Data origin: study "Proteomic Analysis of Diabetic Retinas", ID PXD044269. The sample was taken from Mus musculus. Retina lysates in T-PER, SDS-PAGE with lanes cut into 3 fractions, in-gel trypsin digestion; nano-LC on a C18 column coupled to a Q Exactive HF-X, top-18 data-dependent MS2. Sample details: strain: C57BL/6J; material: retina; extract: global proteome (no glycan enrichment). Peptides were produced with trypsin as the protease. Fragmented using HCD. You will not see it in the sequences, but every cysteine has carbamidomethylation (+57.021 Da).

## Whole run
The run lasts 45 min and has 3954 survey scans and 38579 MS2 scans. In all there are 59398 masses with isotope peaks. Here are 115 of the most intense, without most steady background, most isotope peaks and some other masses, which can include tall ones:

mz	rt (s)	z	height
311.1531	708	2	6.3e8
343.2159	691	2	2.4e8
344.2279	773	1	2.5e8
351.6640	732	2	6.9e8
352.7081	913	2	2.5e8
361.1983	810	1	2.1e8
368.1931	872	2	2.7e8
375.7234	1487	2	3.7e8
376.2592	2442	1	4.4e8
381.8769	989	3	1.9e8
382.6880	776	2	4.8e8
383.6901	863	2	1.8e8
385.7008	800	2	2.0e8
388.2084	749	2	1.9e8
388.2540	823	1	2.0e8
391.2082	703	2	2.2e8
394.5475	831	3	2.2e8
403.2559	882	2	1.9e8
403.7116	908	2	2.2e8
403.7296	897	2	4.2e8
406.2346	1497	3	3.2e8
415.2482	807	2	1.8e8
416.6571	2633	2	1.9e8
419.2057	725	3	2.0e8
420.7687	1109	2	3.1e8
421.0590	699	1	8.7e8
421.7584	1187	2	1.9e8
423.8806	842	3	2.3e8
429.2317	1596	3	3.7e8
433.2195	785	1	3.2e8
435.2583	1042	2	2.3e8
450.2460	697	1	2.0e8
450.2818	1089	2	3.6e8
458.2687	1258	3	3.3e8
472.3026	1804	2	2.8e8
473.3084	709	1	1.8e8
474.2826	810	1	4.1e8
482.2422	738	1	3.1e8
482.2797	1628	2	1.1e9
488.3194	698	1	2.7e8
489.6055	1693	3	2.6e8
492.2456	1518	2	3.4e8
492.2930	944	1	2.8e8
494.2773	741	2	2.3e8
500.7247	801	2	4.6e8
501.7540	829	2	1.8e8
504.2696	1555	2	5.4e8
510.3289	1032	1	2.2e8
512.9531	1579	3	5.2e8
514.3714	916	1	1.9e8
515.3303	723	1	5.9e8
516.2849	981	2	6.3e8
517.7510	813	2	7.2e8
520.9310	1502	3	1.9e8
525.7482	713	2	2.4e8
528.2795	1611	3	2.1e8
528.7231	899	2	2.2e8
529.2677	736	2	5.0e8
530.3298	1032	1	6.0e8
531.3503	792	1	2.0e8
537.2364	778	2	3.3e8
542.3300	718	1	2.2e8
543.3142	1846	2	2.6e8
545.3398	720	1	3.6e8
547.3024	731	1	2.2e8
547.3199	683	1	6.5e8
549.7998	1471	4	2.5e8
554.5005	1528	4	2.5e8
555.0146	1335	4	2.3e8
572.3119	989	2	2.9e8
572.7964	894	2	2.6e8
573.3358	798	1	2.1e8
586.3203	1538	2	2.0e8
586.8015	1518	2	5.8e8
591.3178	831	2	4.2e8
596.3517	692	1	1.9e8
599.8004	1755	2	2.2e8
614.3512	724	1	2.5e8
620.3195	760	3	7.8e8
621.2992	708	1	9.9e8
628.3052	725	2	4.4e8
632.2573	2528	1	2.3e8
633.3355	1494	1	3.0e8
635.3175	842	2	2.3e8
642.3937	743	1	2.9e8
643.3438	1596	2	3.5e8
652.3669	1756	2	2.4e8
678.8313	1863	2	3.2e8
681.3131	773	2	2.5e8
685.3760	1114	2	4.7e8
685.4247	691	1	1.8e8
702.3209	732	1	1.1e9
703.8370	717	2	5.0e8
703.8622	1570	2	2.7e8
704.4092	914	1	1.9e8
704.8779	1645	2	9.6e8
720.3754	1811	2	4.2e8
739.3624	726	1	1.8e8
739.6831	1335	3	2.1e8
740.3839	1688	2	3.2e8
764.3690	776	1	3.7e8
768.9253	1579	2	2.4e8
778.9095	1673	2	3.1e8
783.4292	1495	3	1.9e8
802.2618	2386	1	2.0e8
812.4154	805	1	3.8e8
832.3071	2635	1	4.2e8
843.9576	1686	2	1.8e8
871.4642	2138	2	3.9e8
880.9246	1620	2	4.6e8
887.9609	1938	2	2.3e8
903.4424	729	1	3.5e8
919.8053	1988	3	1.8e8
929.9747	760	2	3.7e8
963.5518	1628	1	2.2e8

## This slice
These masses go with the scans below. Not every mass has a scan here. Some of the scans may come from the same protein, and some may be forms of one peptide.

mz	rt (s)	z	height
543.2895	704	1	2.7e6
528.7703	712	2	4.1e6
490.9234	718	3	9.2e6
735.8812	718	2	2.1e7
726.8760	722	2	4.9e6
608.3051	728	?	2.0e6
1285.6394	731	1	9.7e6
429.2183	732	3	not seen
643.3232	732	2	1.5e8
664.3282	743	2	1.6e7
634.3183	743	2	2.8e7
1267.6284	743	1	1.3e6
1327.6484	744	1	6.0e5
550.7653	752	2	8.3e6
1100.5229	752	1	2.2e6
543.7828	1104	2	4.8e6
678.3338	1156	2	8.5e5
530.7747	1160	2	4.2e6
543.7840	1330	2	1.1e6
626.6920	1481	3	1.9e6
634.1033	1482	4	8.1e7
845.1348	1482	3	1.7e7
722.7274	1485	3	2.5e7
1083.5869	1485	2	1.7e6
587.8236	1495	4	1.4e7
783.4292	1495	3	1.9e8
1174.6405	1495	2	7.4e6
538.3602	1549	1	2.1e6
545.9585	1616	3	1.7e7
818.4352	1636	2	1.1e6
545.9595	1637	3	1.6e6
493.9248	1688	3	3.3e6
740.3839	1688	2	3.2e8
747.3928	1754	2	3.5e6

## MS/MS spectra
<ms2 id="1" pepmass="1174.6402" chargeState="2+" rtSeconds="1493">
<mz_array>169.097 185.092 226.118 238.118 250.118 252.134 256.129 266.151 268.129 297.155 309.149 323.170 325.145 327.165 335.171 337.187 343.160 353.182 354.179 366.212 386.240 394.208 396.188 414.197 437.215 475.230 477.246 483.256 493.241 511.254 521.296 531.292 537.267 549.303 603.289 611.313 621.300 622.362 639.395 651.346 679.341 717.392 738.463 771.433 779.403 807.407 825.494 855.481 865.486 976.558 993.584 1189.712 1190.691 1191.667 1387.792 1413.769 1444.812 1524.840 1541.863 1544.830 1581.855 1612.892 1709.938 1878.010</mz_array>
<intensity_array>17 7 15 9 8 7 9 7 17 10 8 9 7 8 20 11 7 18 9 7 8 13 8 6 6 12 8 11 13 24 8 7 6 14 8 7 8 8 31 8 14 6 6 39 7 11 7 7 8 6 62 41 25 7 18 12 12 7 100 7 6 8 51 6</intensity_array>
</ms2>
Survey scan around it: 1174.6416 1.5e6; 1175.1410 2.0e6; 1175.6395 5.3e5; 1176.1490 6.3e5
Call: GAPSTGPAPAPGPTPVPASVPRPAAK
Reliability: secure
Protein: Beta-crystallin B1 (Crybb1, Q9WVJ5)
Annotated peaks: y16 1541.863, y10 993.584, y18 1709.938, y12 1189.712, y16^2 771.433, y6 639.395, y14 1387.792, int. PGPT 353.182, int. AP 169.097, b3 226.118, int. PGPTPV 549.303, y15 1444.812, int. PAPA 337.187, b10 807.407, int. GPAP 323.170, int. APS 256.129, int. APS-18 238.118, int. TGPA 327.165, y6-17 622.362, y4 386.240, y17 1612.892, b5-18 396.188, b8-18 621.300, y16-17 1524.840, int. PAP 266.151, int. PGP 252.134, a10 779.403, int. PSTG 343.160, y8 825.494, y18^2 855.481, int. PS 185.092, y7 738.463, b5 414.197, y10-17 976.558

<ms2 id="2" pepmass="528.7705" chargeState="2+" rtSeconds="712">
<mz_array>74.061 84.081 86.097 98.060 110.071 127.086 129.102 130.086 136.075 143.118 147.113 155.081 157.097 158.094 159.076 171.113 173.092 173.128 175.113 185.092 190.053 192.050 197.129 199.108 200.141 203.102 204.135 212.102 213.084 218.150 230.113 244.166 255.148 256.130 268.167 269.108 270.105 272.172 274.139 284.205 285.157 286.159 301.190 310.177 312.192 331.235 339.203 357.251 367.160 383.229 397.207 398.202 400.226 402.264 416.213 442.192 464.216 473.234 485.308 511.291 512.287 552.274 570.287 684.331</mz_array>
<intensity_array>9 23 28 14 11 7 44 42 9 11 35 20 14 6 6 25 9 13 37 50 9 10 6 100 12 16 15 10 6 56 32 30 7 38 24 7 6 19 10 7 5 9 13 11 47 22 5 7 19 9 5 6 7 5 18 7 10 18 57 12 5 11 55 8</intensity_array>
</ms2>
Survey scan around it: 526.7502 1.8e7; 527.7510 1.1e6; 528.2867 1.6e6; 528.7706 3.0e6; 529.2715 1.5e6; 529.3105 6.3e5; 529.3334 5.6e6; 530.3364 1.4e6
Call: TTAVNPGPDGK
Reliability: secure
Protein: Beta-crystallin B1 (Crybb1, Q9WVJ5)
Annotated peaks: y6 570.287, b2-18 185.092, y1-18 129.102, y1-17 130.086, b3-18 256.130, y1 147.113, K-17 immonium 84.081, int. PGPD 367.160, y5 473.234, y4 416.213, b2 203.102, y2 204.135, y6-18 552.274, b3 274.139, a1 74.061, y7 684.331, y4-18 398.202, int. AVN 285.157

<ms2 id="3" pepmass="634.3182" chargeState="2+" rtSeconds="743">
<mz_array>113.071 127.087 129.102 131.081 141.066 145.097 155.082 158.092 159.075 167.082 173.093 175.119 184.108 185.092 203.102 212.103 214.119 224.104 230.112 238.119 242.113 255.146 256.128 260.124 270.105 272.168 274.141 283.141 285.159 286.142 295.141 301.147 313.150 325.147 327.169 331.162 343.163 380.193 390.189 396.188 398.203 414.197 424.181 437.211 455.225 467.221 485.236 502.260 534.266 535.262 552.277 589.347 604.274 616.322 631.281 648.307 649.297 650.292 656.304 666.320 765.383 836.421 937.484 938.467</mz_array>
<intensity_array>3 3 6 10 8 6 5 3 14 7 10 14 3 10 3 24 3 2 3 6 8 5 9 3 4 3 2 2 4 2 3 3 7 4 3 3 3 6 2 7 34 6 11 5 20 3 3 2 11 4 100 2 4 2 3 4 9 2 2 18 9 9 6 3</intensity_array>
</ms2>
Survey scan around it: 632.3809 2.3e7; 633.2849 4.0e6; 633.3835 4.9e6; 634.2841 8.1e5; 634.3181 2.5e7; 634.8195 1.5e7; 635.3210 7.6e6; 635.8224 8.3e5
Call: ASATTAVNPGPD(-h2o)GK
Reliability: probable
Protein: Beta-crystallin B1 (Crybb1, Q9WVJ5)
Annotated peaks: y6 552.277, y4 398.203, b3-18 212.103, y5 455.225, y7 666.320, b2 159.075, y6-18 534.266, int. AT 173.093, int. TT-18 185.092, a2 131.081, y9 836.421, int. ATT-18 256.128, y8 765.383, y7-17 649.297, int. SAT-18 242.113, b2-18 141.066, b4-18 313.150, b5-18 414.197, y4-18 380.193, int. AT-28 145.097, y10 937.484, y1-18 129.102, int. PG 155.082, y5-18 437.211, y7-18 648.307, y7-17^2 325.147, y6-17 535.262, y3 301.147, b6-18 485.236, int. VN 214.119, b3 230.112, int. TT 203.102, b4 331.162, int. SAT 260.124, int. PG-28 127.087, int. ATT 274.141, y3-18 283.141

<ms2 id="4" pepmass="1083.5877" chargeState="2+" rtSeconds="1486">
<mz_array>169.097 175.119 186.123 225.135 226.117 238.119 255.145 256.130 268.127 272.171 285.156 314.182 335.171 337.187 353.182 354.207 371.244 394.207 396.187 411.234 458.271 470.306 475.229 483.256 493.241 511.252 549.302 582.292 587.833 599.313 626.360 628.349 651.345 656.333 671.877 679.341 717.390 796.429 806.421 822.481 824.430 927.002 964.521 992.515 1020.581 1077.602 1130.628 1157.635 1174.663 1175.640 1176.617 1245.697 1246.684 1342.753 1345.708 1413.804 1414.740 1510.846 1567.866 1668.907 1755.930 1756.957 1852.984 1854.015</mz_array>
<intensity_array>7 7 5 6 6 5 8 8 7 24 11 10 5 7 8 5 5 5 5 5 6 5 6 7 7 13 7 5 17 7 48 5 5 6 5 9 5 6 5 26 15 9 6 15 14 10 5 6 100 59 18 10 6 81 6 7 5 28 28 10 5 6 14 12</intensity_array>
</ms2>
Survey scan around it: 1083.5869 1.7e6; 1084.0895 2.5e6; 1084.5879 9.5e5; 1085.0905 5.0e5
Call: GKGAPSTGPAPAPGPTPVPASVPR
Reliability: secure
Protein: Beta-crystallin B1 (Crybb1, Q9WVJ5)
Annotated peaks: y12 1174.663, y14 1342.753, y6 626.360, y16 1510.846, y17 1567.866, y8 822.481, y2 272.171, y12^2 587.833, b12 992.515, b10 824.430, y20 1852.984, y10 1020.581, int. PSTGPA 511.252, y11 1077.602, b4 314.182, y18 1668.907, y13 1245.697, y20^2 927.002, y2-17 255.145, int. PGPT 353.182, int. APS 256.130, int. PAPA 337.187, y1 175.119, b2-17 169.097, int. PGPTPV 549.302, b7 599.313, y15 1413.804, b8 656.333, y4 458.271, b3-18 225.135, a10 796.429, b3-17 226.117, y12-17 1157.635, a12 964.521, b2 186.123, y19 1755.930, y14^2 671.877, y3-17 354.207, b5-17 394.207, b5 411.234, int. APS-18 238.119, b10-18 806.421, b7-17 582.292, y3 371.244

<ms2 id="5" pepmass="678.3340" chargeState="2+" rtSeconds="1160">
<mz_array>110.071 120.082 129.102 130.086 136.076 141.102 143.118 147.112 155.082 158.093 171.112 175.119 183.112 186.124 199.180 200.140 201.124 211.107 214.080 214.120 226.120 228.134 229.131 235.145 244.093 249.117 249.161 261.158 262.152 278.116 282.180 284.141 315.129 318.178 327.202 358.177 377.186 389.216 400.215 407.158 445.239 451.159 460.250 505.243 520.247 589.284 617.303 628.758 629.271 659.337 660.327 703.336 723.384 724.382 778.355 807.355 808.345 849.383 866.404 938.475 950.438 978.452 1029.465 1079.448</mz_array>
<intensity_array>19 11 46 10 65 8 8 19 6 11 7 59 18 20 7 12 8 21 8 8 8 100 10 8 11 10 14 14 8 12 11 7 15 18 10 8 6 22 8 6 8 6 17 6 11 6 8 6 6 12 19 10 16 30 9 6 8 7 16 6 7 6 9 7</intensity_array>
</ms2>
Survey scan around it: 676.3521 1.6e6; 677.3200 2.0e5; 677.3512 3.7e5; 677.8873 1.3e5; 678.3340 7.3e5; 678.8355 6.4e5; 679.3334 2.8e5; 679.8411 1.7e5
Call: INVYYNEAAGNK
Reliability: secure
Protein: Tubulin beta-2A chain (Tubb2a, Q7TMM9)
Annotated peaks: b2 228.134, Y immonium 136.076, y1-18 129.102, y4 389.216, b2-17 211.107, y1 147.112, y3 318.178, y5 460.250, y8 866.404, int. NEA 315.129, y2 261.158, a2 200.140, b3 327.202, y7 703.336, y1-17 130.086, y9 1029.465, y8-17 849.383, b8-17 950.438, int. YNE 407.158, y6 589.284

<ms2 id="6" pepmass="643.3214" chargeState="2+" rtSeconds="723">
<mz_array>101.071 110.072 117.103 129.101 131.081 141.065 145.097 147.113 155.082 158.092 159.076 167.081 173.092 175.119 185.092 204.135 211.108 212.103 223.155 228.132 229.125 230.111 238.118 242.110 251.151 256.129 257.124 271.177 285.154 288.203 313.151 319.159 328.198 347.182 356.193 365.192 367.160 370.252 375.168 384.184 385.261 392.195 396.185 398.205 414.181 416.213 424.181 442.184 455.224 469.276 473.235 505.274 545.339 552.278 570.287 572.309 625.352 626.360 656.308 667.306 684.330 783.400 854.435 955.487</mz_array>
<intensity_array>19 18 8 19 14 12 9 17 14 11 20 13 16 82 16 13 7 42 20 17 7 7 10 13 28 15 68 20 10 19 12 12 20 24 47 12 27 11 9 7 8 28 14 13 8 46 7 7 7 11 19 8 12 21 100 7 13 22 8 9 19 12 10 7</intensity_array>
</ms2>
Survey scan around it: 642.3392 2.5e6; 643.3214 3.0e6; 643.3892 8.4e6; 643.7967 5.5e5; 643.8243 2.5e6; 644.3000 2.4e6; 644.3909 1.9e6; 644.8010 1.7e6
Against scan 3, this peptide measures about 18.01 Da heavier. The peaks in common include scan 3's b2 and b3. Moved by the same mass: that scan's y3 to 319.159, y4 to 416.213, y5 to 473.235, y6 to 570.287, y7 to 684.330.
Call: ASATTAVNPGPDGK
Reliability: secure
Protein: Beta-crystallin B1 (Crybb1, Q9WVJ5)
Annotated peaks: y6 570.287, y4 416.213, b3-18 212.103, int. PGPD 367.160, y6-18 552.278, b2 159.076, y7 684.330, y5 473.235, y1-18 129.101, y1 147.113, a2 131.081, y2 204.135, y4-18 398.205, y3 319.159, y8 783.400, b4-18 313.151, b2-18 141.065, int. AVN 285.154, y9 854.435, y7-17 667.306, b3 230.111, y5-18 455.224, int. PGPDG 424.181, y10 955.487

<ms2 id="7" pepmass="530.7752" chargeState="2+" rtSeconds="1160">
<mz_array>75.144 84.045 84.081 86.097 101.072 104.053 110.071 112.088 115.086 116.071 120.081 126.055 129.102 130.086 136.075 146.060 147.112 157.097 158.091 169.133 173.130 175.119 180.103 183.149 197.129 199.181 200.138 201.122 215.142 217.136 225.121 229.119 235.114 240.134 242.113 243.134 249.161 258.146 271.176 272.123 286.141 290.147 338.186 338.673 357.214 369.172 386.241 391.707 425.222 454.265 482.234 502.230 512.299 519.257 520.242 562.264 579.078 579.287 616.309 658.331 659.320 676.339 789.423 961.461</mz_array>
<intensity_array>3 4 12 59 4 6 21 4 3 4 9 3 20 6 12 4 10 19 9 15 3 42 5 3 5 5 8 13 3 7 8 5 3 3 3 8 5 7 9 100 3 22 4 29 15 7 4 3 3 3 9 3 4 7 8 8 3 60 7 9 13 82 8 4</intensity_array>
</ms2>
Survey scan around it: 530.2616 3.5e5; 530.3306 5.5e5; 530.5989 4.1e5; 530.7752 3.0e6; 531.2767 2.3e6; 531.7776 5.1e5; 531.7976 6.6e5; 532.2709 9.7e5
Call: VGDLPPGSYR
Reliability: secure
Protein: Beta-crystallin B1 (Crybb1, Q9WVJ5)
Annotated peaks: b3 272.123, y6 676.339, y5 579.287, L/I immonium 86.097, y1 175.119, y6^2 338.673, y5^2 290.147, a2 129.102, b2 157.097, int. DL-28 201.122, Y immonium 136.075, y6-18 658.331, y4 482.234, y1-17 158.091, y7 789.423, y5-17 562.264, int. DL 229.119, R-17 immonium 112.088, int. PGS 242.113, int. PPGSY 502.230, int. GDL 286.141

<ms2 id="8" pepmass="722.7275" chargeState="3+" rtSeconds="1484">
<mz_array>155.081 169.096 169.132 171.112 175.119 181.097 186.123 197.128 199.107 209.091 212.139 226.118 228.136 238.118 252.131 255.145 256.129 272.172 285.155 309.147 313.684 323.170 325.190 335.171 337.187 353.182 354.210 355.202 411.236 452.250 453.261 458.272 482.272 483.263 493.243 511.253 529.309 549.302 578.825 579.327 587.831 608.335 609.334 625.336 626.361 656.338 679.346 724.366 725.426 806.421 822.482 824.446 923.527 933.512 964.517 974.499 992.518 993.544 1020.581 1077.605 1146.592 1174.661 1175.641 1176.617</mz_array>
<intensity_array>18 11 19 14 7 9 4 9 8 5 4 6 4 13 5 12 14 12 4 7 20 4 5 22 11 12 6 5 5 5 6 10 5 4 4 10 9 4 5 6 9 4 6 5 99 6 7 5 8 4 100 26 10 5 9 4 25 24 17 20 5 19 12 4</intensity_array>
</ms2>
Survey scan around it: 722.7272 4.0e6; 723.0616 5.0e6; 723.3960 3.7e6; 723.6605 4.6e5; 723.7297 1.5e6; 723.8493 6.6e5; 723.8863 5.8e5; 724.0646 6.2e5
The same neutral mass as scan 4, at another charge and at about the same time. The peaks in common include that scan's y2, y4, y6, y8, y10, y11, y12 and y12^2.
Call: GKGAPSTGPAPAPGPTPVPASVPR
Reliability: secure
Protein: Beta-crystallin B1 (Crybb1, Q9WVJ5)
Annotated peaks: y8 822.482, y6 626.361, b12 992.518, y11 1077.605, y6^2 313.684, y12 1174.661, int. PV-28 169.132, int. GP 155.081, y10 1020.581, int. PT-28 171.112, int. APS 256.129, int. APS-18 238.118, int. PGPT 353.182, y2 272.172, y2-17 255.145, b2-17 169.096, int. PAPA 337.187, y9 923.527, int. PSTGPA 511.253, y4 458.272, int. PT-18 181.097, int. PV 197.128, y5 529.309, y12^2 587.831, a12 964.517, int. PT 199.107, y7 725.426, y1 175.119, y3-17 354.210, y6-17 609.334, y9-18^2 453.261, b3-17 226.118, b8 656.338, y12-18^2+i 579.327, b5 411.236, y12-18^2 578.825, int. PVPAS 452.250, b14 1146.592, b10-18 806.421, int. PGPTPV 549.302, b2 186.123, int. GPAP 323.170, b12-18 974.499

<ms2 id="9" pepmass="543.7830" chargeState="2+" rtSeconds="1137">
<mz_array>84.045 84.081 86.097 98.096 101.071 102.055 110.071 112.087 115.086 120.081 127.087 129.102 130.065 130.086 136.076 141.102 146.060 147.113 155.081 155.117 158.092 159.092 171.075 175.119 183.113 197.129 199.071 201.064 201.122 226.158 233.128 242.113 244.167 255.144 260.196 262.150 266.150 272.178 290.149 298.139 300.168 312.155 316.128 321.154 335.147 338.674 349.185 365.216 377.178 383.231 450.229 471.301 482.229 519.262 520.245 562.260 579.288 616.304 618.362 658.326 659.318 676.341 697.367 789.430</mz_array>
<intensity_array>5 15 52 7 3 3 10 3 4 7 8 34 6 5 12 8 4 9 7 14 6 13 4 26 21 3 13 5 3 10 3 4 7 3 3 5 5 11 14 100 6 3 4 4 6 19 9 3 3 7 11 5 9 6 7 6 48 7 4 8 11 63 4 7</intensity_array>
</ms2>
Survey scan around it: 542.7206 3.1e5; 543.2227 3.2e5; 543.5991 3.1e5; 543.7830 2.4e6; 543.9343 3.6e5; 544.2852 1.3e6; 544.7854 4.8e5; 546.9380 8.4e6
Compared with scan 7, the neutral mass is about 26.02 Da heavier. The peaks in common include that scan's y1, y5, y5^2, y6, y6^2 and y7. Moved by the same mass: scan 7's b2 to 183.113, b3 to 298.139.
Call: (+26)-VGDLPPGSYR
Reliability: probable
Protein: Beta-crystallin B1 (Crybb1, Q9WVJ5)
Annotated peaks: b3 298.139, y6 676.341, L/I immonium 86.097, y5 579.288, y1 175.119, b2 183.113, y6^2 338.674, a2 155.117, y5^2 290.149, Y immonium 136.076, y6-17 659.318, int. PG-28 127.087, y6-18 658.326, a1 98.096, int. PG 155.081, y7 789.430, y5-17 562.260, y1-17 158.092, int. PGS 242.113, y2-17 321.154, int. LPPG 365.216, R-17 immonium 112.087

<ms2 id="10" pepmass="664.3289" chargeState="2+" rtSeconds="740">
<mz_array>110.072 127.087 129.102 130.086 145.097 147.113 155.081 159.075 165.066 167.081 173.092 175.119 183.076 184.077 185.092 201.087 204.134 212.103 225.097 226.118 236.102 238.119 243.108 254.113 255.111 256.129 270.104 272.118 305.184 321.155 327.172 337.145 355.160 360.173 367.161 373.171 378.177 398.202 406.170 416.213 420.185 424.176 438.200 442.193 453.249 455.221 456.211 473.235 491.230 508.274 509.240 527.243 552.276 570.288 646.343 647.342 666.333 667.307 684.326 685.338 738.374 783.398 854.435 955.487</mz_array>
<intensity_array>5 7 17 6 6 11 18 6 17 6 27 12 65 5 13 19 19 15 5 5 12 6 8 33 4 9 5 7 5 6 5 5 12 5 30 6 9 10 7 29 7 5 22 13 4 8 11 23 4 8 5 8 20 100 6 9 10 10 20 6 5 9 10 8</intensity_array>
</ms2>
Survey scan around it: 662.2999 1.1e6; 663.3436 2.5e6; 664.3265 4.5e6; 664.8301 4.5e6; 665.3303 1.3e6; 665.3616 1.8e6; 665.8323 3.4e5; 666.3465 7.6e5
Relative to scan 6, the neutral mass is about 42.01 Da heavier. The peaks in common include that scan's y2, y4, y5, y6, y7, y8, y9 and y10. Shifted by that mass: scan 6's b2 to 201.087.
Call: (ac)-ASATTAVNPGPDGK
Reliability: probable
Protein: Beta-crystallin B1 (Crybb1, Q9WVJ5)
Annotated peaks: y6 570.288, b2-18 183.076, b3-18 254.113, int. PGPD 367.161, y4 416.213, a2 173.092, y5 473.235, y6-18 552.276, y7 684.326, y2 204.134, b2 201.087, int. PG 155.081, y1-18 129.102, int. NP 212.103, b4-18 355.160, b5-18 456.211, y1 147.113, y9 854.435, y4-18 398.202, y7-17 667.307, y8 783.398, b6-18 527.243, y5-18 455.221, y10 955.487, int. PG-28 127.087, int. SA 159.075, y1-17 130.086, b4 373.171

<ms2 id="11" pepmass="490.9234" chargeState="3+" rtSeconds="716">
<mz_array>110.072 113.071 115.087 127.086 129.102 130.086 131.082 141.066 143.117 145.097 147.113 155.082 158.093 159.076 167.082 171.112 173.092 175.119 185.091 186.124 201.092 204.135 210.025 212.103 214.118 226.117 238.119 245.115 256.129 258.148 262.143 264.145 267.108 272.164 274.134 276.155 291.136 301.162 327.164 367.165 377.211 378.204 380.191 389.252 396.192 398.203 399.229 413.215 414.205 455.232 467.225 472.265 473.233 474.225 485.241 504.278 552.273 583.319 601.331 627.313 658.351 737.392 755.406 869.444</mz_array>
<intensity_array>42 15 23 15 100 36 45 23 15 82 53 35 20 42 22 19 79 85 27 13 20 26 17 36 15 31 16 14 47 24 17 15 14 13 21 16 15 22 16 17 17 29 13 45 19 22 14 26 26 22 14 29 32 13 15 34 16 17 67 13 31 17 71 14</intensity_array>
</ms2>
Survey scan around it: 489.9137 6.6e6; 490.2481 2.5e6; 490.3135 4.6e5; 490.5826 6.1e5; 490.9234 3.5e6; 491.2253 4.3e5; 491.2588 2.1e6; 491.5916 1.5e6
Relative to scan 6, this peptide measures about 185.12 Da heavier. The peaks in common include that scan's b2, y1 and y2. Moved by the same mass: scan 6's y3 to 504.278 (y5 here), y4 to 601.331 (y6 here), y5 to 658.351 (y7 here), y6 to 755.406 (y8 here), y7 to 869.444 (y9 here).
Call: ASATTAVNPGPDGKGK
Reliability: secure
Protein: Beta-crystallin B1 (Crybb1, Q9WVJ5)
Annotated peaks: y1-18 129.102, y8 755.406, y6 601.331, y1 147.113, y4 389.252, a2 131.082, b2 159.076, b3-18 212.103, y1-17 130.086, y5 504.278, y7 658.351, y8^2 378.204, y2 204.135, b2-18 141.066, int. PDGK 398.203, int. PGPD 367.165, y8-18 737.392, y6-18 583.319, y9 869.444, y2-18 186.124

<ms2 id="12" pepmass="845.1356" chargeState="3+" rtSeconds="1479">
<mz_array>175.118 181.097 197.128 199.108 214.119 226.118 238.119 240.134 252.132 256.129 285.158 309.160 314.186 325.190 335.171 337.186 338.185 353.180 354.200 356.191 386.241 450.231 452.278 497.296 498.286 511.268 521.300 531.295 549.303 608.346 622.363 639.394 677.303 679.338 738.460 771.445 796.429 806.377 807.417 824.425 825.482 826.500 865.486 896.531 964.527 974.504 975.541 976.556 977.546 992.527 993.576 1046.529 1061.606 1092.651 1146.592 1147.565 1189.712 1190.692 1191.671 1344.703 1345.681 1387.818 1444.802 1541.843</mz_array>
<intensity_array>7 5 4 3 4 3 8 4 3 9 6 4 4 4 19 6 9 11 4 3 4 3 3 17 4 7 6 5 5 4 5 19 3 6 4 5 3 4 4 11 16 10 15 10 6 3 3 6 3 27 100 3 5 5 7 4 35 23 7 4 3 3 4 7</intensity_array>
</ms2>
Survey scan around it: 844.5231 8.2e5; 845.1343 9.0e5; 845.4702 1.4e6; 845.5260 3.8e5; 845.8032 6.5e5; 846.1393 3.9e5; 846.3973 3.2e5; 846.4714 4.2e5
Compared with scan 1, the neutral mass is about 185.12 Da heavier. The peaks in common include scan 1's y6, y7, y8, y10, y12, y14, y15 and y16^2. Moved by the same mass: that scan's b10 to 992.527 (b12 here).
Call: GKGAPSTGPAPAPGPTPVPASVPRPAAK
Reliability: probable
Protein: Beta-crystallin B1 (Crybb1, Q9WVJ5)
Annotated peaks: y10 993.576, y12 1189.712, b12 992.527, y6 639.394, y10^2 497.296, y8 825.482, b10 824.425, int. PGPT 353.180, y9 896.531, int. APS 256.129, int. APS-18 238.119, b14 1146.592, a12 964.527, int. PAPA 337.186, y10-17 976.556, int. PGPTPV 549.303, y6-17 622.363, y16^2 771.445, int. PT-18 181.097, y11 1092.651, b16 1344.703, y15 1444.802, y4 386.241, int. PV 197.128, y7 738.460, b4 314.186, int. APA 240.134, int. PGP 252.132, y14 1387.818, int. PT 199.108, int. PGPTP 450.231, b12-18 974.504, a10 796.429, b3-17 226.118

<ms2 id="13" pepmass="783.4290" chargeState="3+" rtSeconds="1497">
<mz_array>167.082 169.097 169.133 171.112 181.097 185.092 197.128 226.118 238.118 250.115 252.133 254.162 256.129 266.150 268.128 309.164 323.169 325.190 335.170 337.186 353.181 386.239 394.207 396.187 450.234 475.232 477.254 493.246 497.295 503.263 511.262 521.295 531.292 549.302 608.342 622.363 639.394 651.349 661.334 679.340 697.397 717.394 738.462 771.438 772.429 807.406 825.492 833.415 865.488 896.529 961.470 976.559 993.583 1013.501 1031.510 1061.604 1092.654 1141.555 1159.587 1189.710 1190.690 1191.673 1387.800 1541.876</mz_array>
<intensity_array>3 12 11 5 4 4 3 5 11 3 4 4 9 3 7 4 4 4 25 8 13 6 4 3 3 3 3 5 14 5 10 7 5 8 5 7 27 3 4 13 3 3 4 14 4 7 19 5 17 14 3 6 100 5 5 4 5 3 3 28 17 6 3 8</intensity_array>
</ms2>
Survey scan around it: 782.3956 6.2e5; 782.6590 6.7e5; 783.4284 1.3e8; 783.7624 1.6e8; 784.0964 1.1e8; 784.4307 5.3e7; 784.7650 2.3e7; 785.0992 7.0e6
The same neutral mass as scan 1, at another charge and at about the same time. Shared peaks include scan 1's y6, y7, y8, y10, y12, y14, y16 and y16^2.
Call: GAPSTGPAPAPGPTPVPASVPRPAAK
Reliability: probable
Protein: Beta-crystallin B1 (Crybb1, Q9WVJ5)
Annotated peaks: y10 993.583, y12 1189.710, y6 639.394, y8 825.492, y10^2 497.295, y9 896.529, y16^2 771.438, int. PGPT 353.181, int. AP 169.097, int. PV-28 169.133, int. APS-18 238.118, int. APS 256.129, int. PGPTPV 549.302, int. PAPA 337.186, y16 1541.876, b10 807.406, y6-17 622.363, y10-17 976.559, y4 386.239, y11 1092.654, b3 226.118, y7 738.462, int. GPAP 323.169, int. PGP 252.133, int. PS 185.092, int. PR 254.162, b14 1159.587, int. PS-18 167.082, y14 1387.800, b12 961.470, int. PV 197.128, b14-18 1141.555, int. PGPTP 450.234, b5-18 396.187, int. PAP 266.150

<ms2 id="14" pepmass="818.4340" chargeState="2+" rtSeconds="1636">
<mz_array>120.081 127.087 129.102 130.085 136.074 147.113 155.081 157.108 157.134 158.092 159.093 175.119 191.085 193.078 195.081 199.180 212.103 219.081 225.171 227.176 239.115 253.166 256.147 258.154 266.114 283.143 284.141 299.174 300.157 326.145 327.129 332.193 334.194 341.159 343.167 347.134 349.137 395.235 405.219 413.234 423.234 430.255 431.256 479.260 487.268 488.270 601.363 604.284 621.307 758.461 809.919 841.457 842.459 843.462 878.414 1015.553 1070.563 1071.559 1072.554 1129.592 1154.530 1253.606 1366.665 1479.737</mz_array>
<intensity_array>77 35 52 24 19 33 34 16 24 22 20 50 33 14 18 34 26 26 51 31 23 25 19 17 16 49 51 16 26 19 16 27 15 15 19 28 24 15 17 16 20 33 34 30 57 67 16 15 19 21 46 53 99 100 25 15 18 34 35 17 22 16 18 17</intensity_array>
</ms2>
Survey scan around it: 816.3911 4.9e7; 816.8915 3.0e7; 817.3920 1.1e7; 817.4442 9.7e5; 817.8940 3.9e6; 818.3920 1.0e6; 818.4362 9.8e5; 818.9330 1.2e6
Call: RLIVFEQENFQGR
Reliability: secure
Protein: Beta-crystallin B1 (Crybb1, Q9WVJ5)
Annotated peaks: F immonium 120.081, y1 175.119, parent-17^2 809.919, y7 878.414, b2-17 253.166, y9 1154.530, y1-17 158.092, b6 758.461, y5 621.307, y3-17 343.167, y11 1366.665, b9 1129.592, y12 1479.737, y10 1253.606, y1-18 157.108, y5-17 604.284, b8 1015.553

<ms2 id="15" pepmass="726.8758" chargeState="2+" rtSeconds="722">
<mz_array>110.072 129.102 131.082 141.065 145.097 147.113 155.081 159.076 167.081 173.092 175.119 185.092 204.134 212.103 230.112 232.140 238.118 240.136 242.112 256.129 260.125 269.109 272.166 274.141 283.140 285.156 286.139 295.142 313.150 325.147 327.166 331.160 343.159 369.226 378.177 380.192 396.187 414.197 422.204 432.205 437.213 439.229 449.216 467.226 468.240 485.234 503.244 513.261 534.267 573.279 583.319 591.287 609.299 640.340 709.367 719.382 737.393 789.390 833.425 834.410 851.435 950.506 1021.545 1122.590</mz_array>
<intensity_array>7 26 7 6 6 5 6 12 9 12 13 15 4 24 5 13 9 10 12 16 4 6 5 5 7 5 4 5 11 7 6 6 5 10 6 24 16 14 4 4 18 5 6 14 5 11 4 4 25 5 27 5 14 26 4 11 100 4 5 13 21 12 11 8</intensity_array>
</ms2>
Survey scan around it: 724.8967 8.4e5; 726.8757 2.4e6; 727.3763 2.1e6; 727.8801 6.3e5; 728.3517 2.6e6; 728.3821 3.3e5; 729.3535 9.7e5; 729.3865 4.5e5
Compared with scan 11, the neutral mass is about 18.01 Da lighter. Shared peaks include scan 11's b2, y1 and y2. Shifted by that mass: scan 11's y6 to 583.319, y7 to 640.340, y8 to 737.393, y9 to 851.435.
Call: ASATTAVNPGPD(-h2o)GKGK
Reliability: favoured
Protein: Beta-crystallin B1 (Crybb1, Q9WVJ5), if the peptide is right
Annotated peaks: y8 737.393, y6 583.319, y7 640.340, y1-18 129.102, int. PGPD(-h2o)GK 534.267, b3-18 212.103, int. PD(-h2o)GK 380.192, y9 851.435, int. PD(-h2o)GKG 437.213, int. ATT-18 256.129, b5-18 414.197, y9-17 834.410, int. AT 173.092, b2 159.076, int. SAT-18 242.112, y10 950.506, b4-18 313.150, b6-18 485.234, y8-18 719.382, y11 1021.545, y12 1122.590, int. D(-h2o)GK 283.140, a2 131.082, int. PG 155.081, b2-18 141.065, b4 331.160, int. AT-28 145.097, b3 230.112, int. ATT 274.141, y1 147.113, int. AVN 285.156, y9-18 833.425, int. SAT 260.125, b6 503.244, b5 432.205, y2 204.134

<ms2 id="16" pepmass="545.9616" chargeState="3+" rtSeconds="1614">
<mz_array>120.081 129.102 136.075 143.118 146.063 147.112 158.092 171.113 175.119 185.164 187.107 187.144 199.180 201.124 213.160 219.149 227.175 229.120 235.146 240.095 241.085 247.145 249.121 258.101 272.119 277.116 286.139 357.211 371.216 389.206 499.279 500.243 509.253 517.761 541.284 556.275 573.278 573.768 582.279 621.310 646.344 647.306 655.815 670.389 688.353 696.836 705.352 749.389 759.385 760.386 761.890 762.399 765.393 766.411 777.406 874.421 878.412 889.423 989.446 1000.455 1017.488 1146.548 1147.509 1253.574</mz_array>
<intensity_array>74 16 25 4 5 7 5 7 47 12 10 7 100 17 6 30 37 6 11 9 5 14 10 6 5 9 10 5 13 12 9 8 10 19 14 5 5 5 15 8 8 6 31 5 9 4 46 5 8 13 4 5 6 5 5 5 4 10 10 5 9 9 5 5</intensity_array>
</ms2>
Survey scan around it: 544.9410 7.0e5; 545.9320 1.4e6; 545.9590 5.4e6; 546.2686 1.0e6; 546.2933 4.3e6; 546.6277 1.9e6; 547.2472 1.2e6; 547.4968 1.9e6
Call: LIVFEQENFQGRR
Reliability: probable
Protein: Beta-crystallin B1 (Crybb1, Q9WVJ5)
Annotated peaks: a2 199.180, F immonium 120.081, y1 175.119, y11^2 705.352, b2 227.175, y10^2 655.815, int. VF-28 219.149, y8^2 517.761, y9^2 582.279, int. VF 247.145, y6-17 760.386, y3-17 371.216, y6^2 389.206, int. IV-28 185.164, y8-17^2 509.253, int. FE-28 249.121, y7-17 889.423, y8-17 1017.488, y4-17 499.279, int. FE 277.116, y5-17 646.344, y10-17^2 647.306, int. IV 213.160, y6 777.406, y1-17 158.092, y12^2+i 762.399, y9-17^2 573.768, y9-18^2 573.278, y11-17^2 696.836, y12^2 761.890

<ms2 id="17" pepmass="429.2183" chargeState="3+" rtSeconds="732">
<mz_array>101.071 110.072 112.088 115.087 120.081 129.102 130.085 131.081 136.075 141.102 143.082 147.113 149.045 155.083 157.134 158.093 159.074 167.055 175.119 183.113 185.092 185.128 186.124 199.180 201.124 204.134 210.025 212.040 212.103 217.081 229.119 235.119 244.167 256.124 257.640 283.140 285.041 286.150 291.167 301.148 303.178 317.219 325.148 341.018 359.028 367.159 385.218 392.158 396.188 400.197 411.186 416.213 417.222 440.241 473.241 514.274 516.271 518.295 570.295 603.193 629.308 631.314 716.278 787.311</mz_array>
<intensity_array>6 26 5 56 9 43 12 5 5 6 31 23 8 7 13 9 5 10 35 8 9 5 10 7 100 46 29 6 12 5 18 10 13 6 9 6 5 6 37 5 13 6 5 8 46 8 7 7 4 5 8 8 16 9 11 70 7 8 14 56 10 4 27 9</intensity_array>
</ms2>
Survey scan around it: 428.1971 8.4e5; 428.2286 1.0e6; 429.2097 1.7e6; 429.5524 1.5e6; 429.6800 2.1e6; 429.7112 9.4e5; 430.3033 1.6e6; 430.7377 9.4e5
Same neutral mass as scan 6, at another charge and at about the same time. The peaks in common include that scan's b2, y1, y2, y4, y5 and y6.
Call: ASATTAVNPGPDGK
Reliability: probable
Protein: Beta-crystallin B1 (Crybb1, Q9WVJ5)
Annotated peaks: y2 204.134, y1-18 129.102, y1 147.113, y6 570.295, y1-17 130.085, b3-18 212.103, y5 473.241, y2-18 186.124, y4 416.213, a2 131.081, b2 159.074, y3-18 301.148

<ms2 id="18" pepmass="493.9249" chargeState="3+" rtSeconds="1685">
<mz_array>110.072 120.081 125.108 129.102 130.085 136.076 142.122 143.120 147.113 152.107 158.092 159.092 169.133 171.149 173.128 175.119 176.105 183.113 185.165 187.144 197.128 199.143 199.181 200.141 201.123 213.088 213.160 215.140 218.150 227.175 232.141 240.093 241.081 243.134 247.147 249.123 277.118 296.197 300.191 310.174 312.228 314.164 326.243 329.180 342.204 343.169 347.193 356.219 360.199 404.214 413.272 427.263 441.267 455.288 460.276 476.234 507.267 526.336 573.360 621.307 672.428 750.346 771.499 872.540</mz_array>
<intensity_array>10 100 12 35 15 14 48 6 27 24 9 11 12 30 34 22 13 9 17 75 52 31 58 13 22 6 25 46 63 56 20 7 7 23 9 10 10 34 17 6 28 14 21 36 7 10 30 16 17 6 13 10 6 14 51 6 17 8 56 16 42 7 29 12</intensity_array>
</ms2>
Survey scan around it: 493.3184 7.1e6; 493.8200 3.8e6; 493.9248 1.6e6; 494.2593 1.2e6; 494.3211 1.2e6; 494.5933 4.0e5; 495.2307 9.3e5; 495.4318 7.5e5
Relative to scan 16, the neutral mass is about 156.11 Da lighter. The peaks in common include that scan's b2 and y1. Moved by the same mass: scan 16's y6 to 621.307 (y5 here).
Call: LIVFEQENFQGR
Reliability: secure
Protein: Beta-crystallin B1 (Crybb1, Q9WVJ5)
Annotated peaks: F immonium 120.081, a2 199.181, b2 227.175, y1 175.119, b3 326.243, y2 232.141, y4 507.267, y3 360.199, y5 621.307, y3-17 343.169, y1-17 158.092, y6 750.346

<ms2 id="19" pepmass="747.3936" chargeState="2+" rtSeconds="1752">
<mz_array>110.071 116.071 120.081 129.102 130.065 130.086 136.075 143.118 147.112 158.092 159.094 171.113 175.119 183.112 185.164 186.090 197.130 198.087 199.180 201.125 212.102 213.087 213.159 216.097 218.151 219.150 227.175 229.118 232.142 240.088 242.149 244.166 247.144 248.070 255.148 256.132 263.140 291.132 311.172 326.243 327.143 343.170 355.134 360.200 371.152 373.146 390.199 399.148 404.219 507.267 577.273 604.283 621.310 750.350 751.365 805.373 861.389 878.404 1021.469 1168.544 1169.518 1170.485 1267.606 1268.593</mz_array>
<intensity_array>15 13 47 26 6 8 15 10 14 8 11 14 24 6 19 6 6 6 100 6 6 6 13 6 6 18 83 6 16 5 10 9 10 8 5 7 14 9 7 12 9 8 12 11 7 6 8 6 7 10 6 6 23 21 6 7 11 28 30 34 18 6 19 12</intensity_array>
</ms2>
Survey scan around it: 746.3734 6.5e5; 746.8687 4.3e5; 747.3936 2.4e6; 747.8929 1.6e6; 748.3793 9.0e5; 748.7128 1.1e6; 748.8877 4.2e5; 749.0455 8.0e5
Against scan 18, this peptide measures about 14.02 Da heavier. Recurring here: that scan's b2, b3, y1, y2, y3, y4, y5 and y6.
Call: LIVFE(me)QENFQGR
Reliability: probable
Protein: Beta-crystallin B1 (Crybb1, Q9WVJ5)
Annotated peaks: a2 199.180, b2 227.175, F immonium 120.081, y9 1168.544, y8 1021.469, y7 878.404, y1 175.119, y5 621.310, y6 750.350, int. IV-28 185.164, y10 1267.606, int. VF-28 219.150, y2 232.142, int. FE(me)-28 263.140, int. IV 213.159, b3 326.243, y7-17 861.389, y3 360.200, y4 507.267, int. VF 247.144, int. FE(me) 291.132, y1-17 158.092, y3-17 343.170, y5-17 604.283

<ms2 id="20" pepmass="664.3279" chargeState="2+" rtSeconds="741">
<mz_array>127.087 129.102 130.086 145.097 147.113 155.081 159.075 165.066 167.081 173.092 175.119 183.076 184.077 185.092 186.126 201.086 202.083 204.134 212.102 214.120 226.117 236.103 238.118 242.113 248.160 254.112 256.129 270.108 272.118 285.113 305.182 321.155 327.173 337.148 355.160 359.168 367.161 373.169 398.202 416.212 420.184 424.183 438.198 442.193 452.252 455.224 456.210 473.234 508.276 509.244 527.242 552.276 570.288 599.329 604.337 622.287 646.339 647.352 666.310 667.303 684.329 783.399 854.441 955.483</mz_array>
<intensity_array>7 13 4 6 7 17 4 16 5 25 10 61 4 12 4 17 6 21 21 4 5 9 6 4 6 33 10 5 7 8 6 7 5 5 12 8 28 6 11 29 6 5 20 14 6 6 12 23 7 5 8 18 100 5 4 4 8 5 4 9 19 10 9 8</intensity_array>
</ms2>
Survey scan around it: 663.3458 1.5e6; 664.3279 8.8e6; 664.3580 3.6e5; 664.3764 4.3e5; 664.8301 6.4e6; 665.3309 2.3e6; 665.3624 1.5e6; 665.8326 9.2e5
The same precursor as scan 10 and at about the same time. The peaks in common include that scan's y2, y4, y5, y6, y7, y8, y9 and y10.
Call: (ac)-ASATTAVNPGPDGK
Reliability: probable
Protein: Beta-crystallin B1 (Crybb1, Q9WVJ5)
Annotated peaks: y6 570.288, b2-18 183.076, b3-18 254.112, y4 416.212, int. PGPD 367.161, a2 173.092, y5 473.234, y2 204.134, int. NP 212.102, y7 684.329, y6-18 552.276, b2 201.086, int. PG 155.081, y1-18 129.102, b4-18 355.160, b5-18 456.210, y4-18 398.202, y8 783.399, y9 854.441, y7-17 667.303, y10 955.483, b6-18 527.242, y1 147.113, int. PG-28 127.087, y5-18 455.224, b4 373.169, int. PGPDG 424.183, int. GPD 270.108, y1-17 130.086, y2-18 186.126, int. SA 159.075, int. VN 214.120

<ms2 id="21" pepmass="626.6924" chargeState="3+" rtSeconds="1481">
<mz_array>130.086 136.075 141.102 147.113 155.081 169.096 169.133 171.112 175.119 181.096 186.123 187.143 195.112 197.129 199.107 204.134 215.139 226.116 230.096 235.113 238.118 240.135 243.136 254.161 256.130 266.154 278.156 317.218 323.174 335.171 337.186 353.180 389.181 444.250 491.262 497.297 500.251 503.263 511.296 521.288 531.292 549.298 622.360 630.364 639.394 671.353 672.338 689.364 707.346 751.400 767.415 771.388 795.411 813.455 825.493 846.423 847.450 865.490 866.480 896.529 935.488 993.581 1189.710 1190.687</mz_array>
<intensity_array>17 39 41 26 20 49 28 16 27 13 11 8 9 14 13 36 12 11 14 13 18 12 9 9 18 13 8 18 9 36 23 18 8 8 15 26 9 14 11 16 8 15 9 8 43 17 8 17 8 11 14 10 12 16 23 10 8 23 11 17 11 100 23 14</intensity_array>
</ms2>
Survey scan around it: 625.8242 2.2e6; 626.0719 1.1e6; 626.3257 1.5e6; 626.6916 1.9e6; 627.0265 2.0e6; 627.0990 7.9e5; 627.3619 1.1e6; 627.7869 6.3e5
Compared with scan 13, the neutral mass is about 470.21 Da lighter. Shared peaks include that scan's y6, y8, y9, y10, y10^2 and y12. Moved by the same mass: that scan's b12 to 491.262 (b6 here), b14 to 689.364 (b8 here).
Call: PAPAPGPTPVPASVPRPAAK
Reliability: secure
Protein: Beta-crystallin B1 (Crybb1, Q9WVJ5)
Annotated peaks: y10 993.581, b2 169.096, y6 639.394, a2 141.102, int. PV-28 169.133, y10^2 497.297, y1 147.113, b4 337.186, y12 1189.710, y8 825.493, int. PG 155.081, int. GPT-18 238.118, int. PGPT 353.180, int. GPT 256.130, y1-17 130.086, y9 896.529, b8 689.364, b8-18 671.353, int. PT-28 171.112, b6 491.262, int. PV 197.129, int. PT-18 181.096, int. PT 199.107, b3 266.154, int. APA 240.135, b19^2 866.480, int. APG 226.116, int. PR 254.161, int. PAPG 323.174, y6-17 622.360

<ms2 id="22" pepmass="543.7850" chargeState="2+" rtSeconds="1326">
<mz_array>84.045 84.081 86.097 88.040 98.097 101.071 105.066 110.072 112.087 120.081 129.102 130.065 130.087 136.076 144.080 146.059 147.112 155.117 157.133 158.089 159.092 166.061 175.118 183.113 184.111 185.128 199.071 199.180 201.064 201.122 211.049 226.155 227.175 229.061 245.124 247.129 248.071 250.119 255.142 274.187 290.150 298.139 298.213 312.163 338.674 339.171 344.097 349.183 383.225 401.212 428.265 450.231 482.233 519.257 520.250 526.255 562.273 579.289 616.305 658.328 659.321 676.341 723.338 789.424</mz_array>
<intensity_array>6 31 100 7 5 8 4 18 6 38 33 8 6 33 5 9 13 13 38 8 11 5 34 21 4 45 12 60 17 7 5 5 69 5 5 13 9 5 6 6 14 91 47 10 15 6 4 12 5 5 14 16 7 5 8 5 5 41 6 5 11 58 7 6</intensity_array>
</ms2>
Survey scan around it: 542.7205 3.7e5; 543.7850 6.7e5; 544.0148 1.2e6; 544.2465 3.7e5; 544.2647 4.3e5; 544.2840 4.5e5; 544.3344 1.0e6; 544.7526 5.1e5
The same precursor as scan 9, but 3 min later. Shared peaks include scan 9's b2, b3, y1, y5, y5^2, y6, y6^2 and y7.
Call: (+26)-VGDLPPGSYR
Reliability: probable
Protein: Beta-crystallin B1 (Crybb1, Q9WVJ5)
Annotated peaks: L/I immonium 86.097, b3 298.139, y6 676.341, y5 579.289, y1 175.118, Y immonium 136.076, b2 183.113, y6^2 338.674, y5^2 290.150, a2 155.117, y6-17 659.321, y4 482.233, D immonium 88.040, R-17 immonium 112.087, y7 789.424, a1 98.097, y6-18 658.328

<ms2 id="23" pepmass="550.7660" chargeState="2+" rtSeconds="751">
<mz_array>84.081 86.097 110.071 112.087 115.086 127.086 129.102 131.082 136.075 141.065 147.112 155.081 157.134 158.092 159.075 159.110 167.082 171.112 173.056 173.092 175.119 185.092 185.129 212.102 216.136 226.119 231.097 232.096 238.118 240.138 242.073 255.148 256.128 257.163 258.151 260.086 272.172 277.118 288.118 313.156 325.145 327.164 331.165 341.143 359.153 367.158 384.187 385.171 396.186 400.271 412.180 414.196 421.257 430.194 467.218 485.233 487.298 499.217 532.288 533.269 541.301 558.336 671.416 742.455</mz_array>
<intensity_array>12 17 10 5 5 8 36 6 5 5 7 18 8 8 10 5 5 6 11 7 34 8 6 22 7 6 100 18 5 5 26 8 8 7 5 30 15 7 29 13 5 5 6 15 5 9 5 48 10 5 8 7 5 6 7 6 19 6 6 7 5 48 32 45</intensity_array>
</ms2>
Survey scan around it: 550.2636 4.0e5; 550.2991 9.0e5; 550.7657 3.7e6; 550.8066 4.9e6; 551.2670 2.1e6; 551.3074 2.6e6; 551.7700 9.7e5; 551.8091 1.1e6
Relative to scan 6, the neutral mass is about 185.11 Da lighter. Shared peaks include that scan's b2. Moved by the same mass: scan 6's y4 to 231.097 (y2 here), y5 to 288.118 (y3 here), y6 to 385.171 (y4 here), y7 to 499.217 (y5 here).
Call: ASATTAVNPGPD
Reliability: secure
Protein: Beta-crystallin B1 (Crybb1, Q9WVJ5)
Annotated peaks: y2 231.097, y4 385.171, y3 288.118, b3-18 212.102, b4-18 313.156, b2 159.075, y4-18 367.158, b5-18 414.196, a2 131.082, y5 499.217, b6-18 485.233, b4 331.165, b2-18 141.065

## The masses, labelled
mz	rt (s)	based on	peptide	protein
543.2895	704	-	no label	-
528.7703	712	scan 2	TTAVNPGPDGK	Crybb1
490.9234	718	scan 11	ASATTAVNPGPDGKGK	Crybb1
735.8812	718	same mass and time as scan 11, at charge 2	ASATTAVNPGPDGKGK	Crybb1
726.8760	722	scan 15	ASATTAVNPGPD(-h2o)GKGK (uncertain)	Crybb1, if the peptide is right
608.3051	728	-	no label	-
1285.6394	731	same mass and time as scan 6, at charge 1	ASATTAVNPGPDGK	Crybb1
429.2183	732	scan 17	ASATTAVNPGPDGK	Crybb1
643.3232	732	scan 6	ASATTAVNPGPDGK	Crybb1
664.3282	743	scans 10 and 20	(ac)-ASATTAVNPGPDGK	Crybb1
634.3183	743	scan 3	ASATTAVNPGPD(-h2o)GK	Crybb1
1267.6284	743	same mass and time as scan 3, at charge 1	ASATTAVNPGPD(-h2o)GK	Crybb1
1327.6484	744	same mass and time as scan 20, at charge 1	(ac)-ASATTAVNPGPDGK	Crybb1
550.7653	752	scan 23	ASATTAVNPGPD	Crybb1
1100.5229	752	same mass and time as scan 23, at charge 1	ASATTAVNPGPD	Crybb1
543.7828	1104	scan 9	(+26)-VGDLPPGSYR	Crybb1
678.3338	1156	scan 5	INVYYNEAAGNK	Tubb2a
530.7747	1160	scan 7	VGDLPPGSYR	Crybb1
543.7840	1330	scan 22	(+26)-VGDLPPGSYR	Crybb1
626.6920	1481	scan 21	PAPAPGPTPVPASVPRPAAK	Crybb1
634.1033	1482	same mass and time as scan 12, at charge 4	GKGAPSTGPAPAPGPTPVPASVPRPAAK	Crybb1
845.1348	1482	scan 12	GKGAPSTGPAPAPGPTPVPASVPRPAAK	Crybb1
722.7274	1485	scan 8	GKGAPSTGPAPAPGPTPVPASVPR	Crybb1
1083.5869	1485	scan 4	GKGAPSTGPAPAPGPTPVPASVPR	Crybb1
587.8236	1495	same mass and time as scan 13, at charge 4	GAPSTGPAPAPGPTPVPASVPRPAAK	Crybb1
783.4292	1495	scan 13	GAPSTGPAPAPGPTPVPASVPRPAAK	Crybb1
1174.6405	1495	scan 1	GAPSTGPAPAPGPTPVPASVPRPAAK	Crybb1
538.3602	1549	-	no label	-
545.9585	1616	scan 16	LIVFEQENFQGRR	Crybb1
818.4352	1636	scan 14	RLIVFEQENFQGR	Crybb1
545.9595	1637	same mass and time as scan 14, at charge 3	RLIVFEQENFQGR	Crybb1
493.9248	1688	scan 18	LIVFEQENFQGR	Crybb1
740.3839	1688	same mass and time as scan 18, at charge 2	LIVFEQENFQGR	Crybb1
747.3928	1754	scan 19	LIVFE(me)QENFQGR	Crybb1

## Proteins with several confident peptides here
- Scans 1, 2, 3, 4, 6, 7, 8, 9, 10, 11, 12, 13, 14, 16, 17, 18, 19, 20, 21, 22 and 23: 12 peptides of Beta-crystallin B1 (Crybb1, Q9WVJ5). These scans cover residues 7-71 of its 250 residues. Scan 15 may belong here too.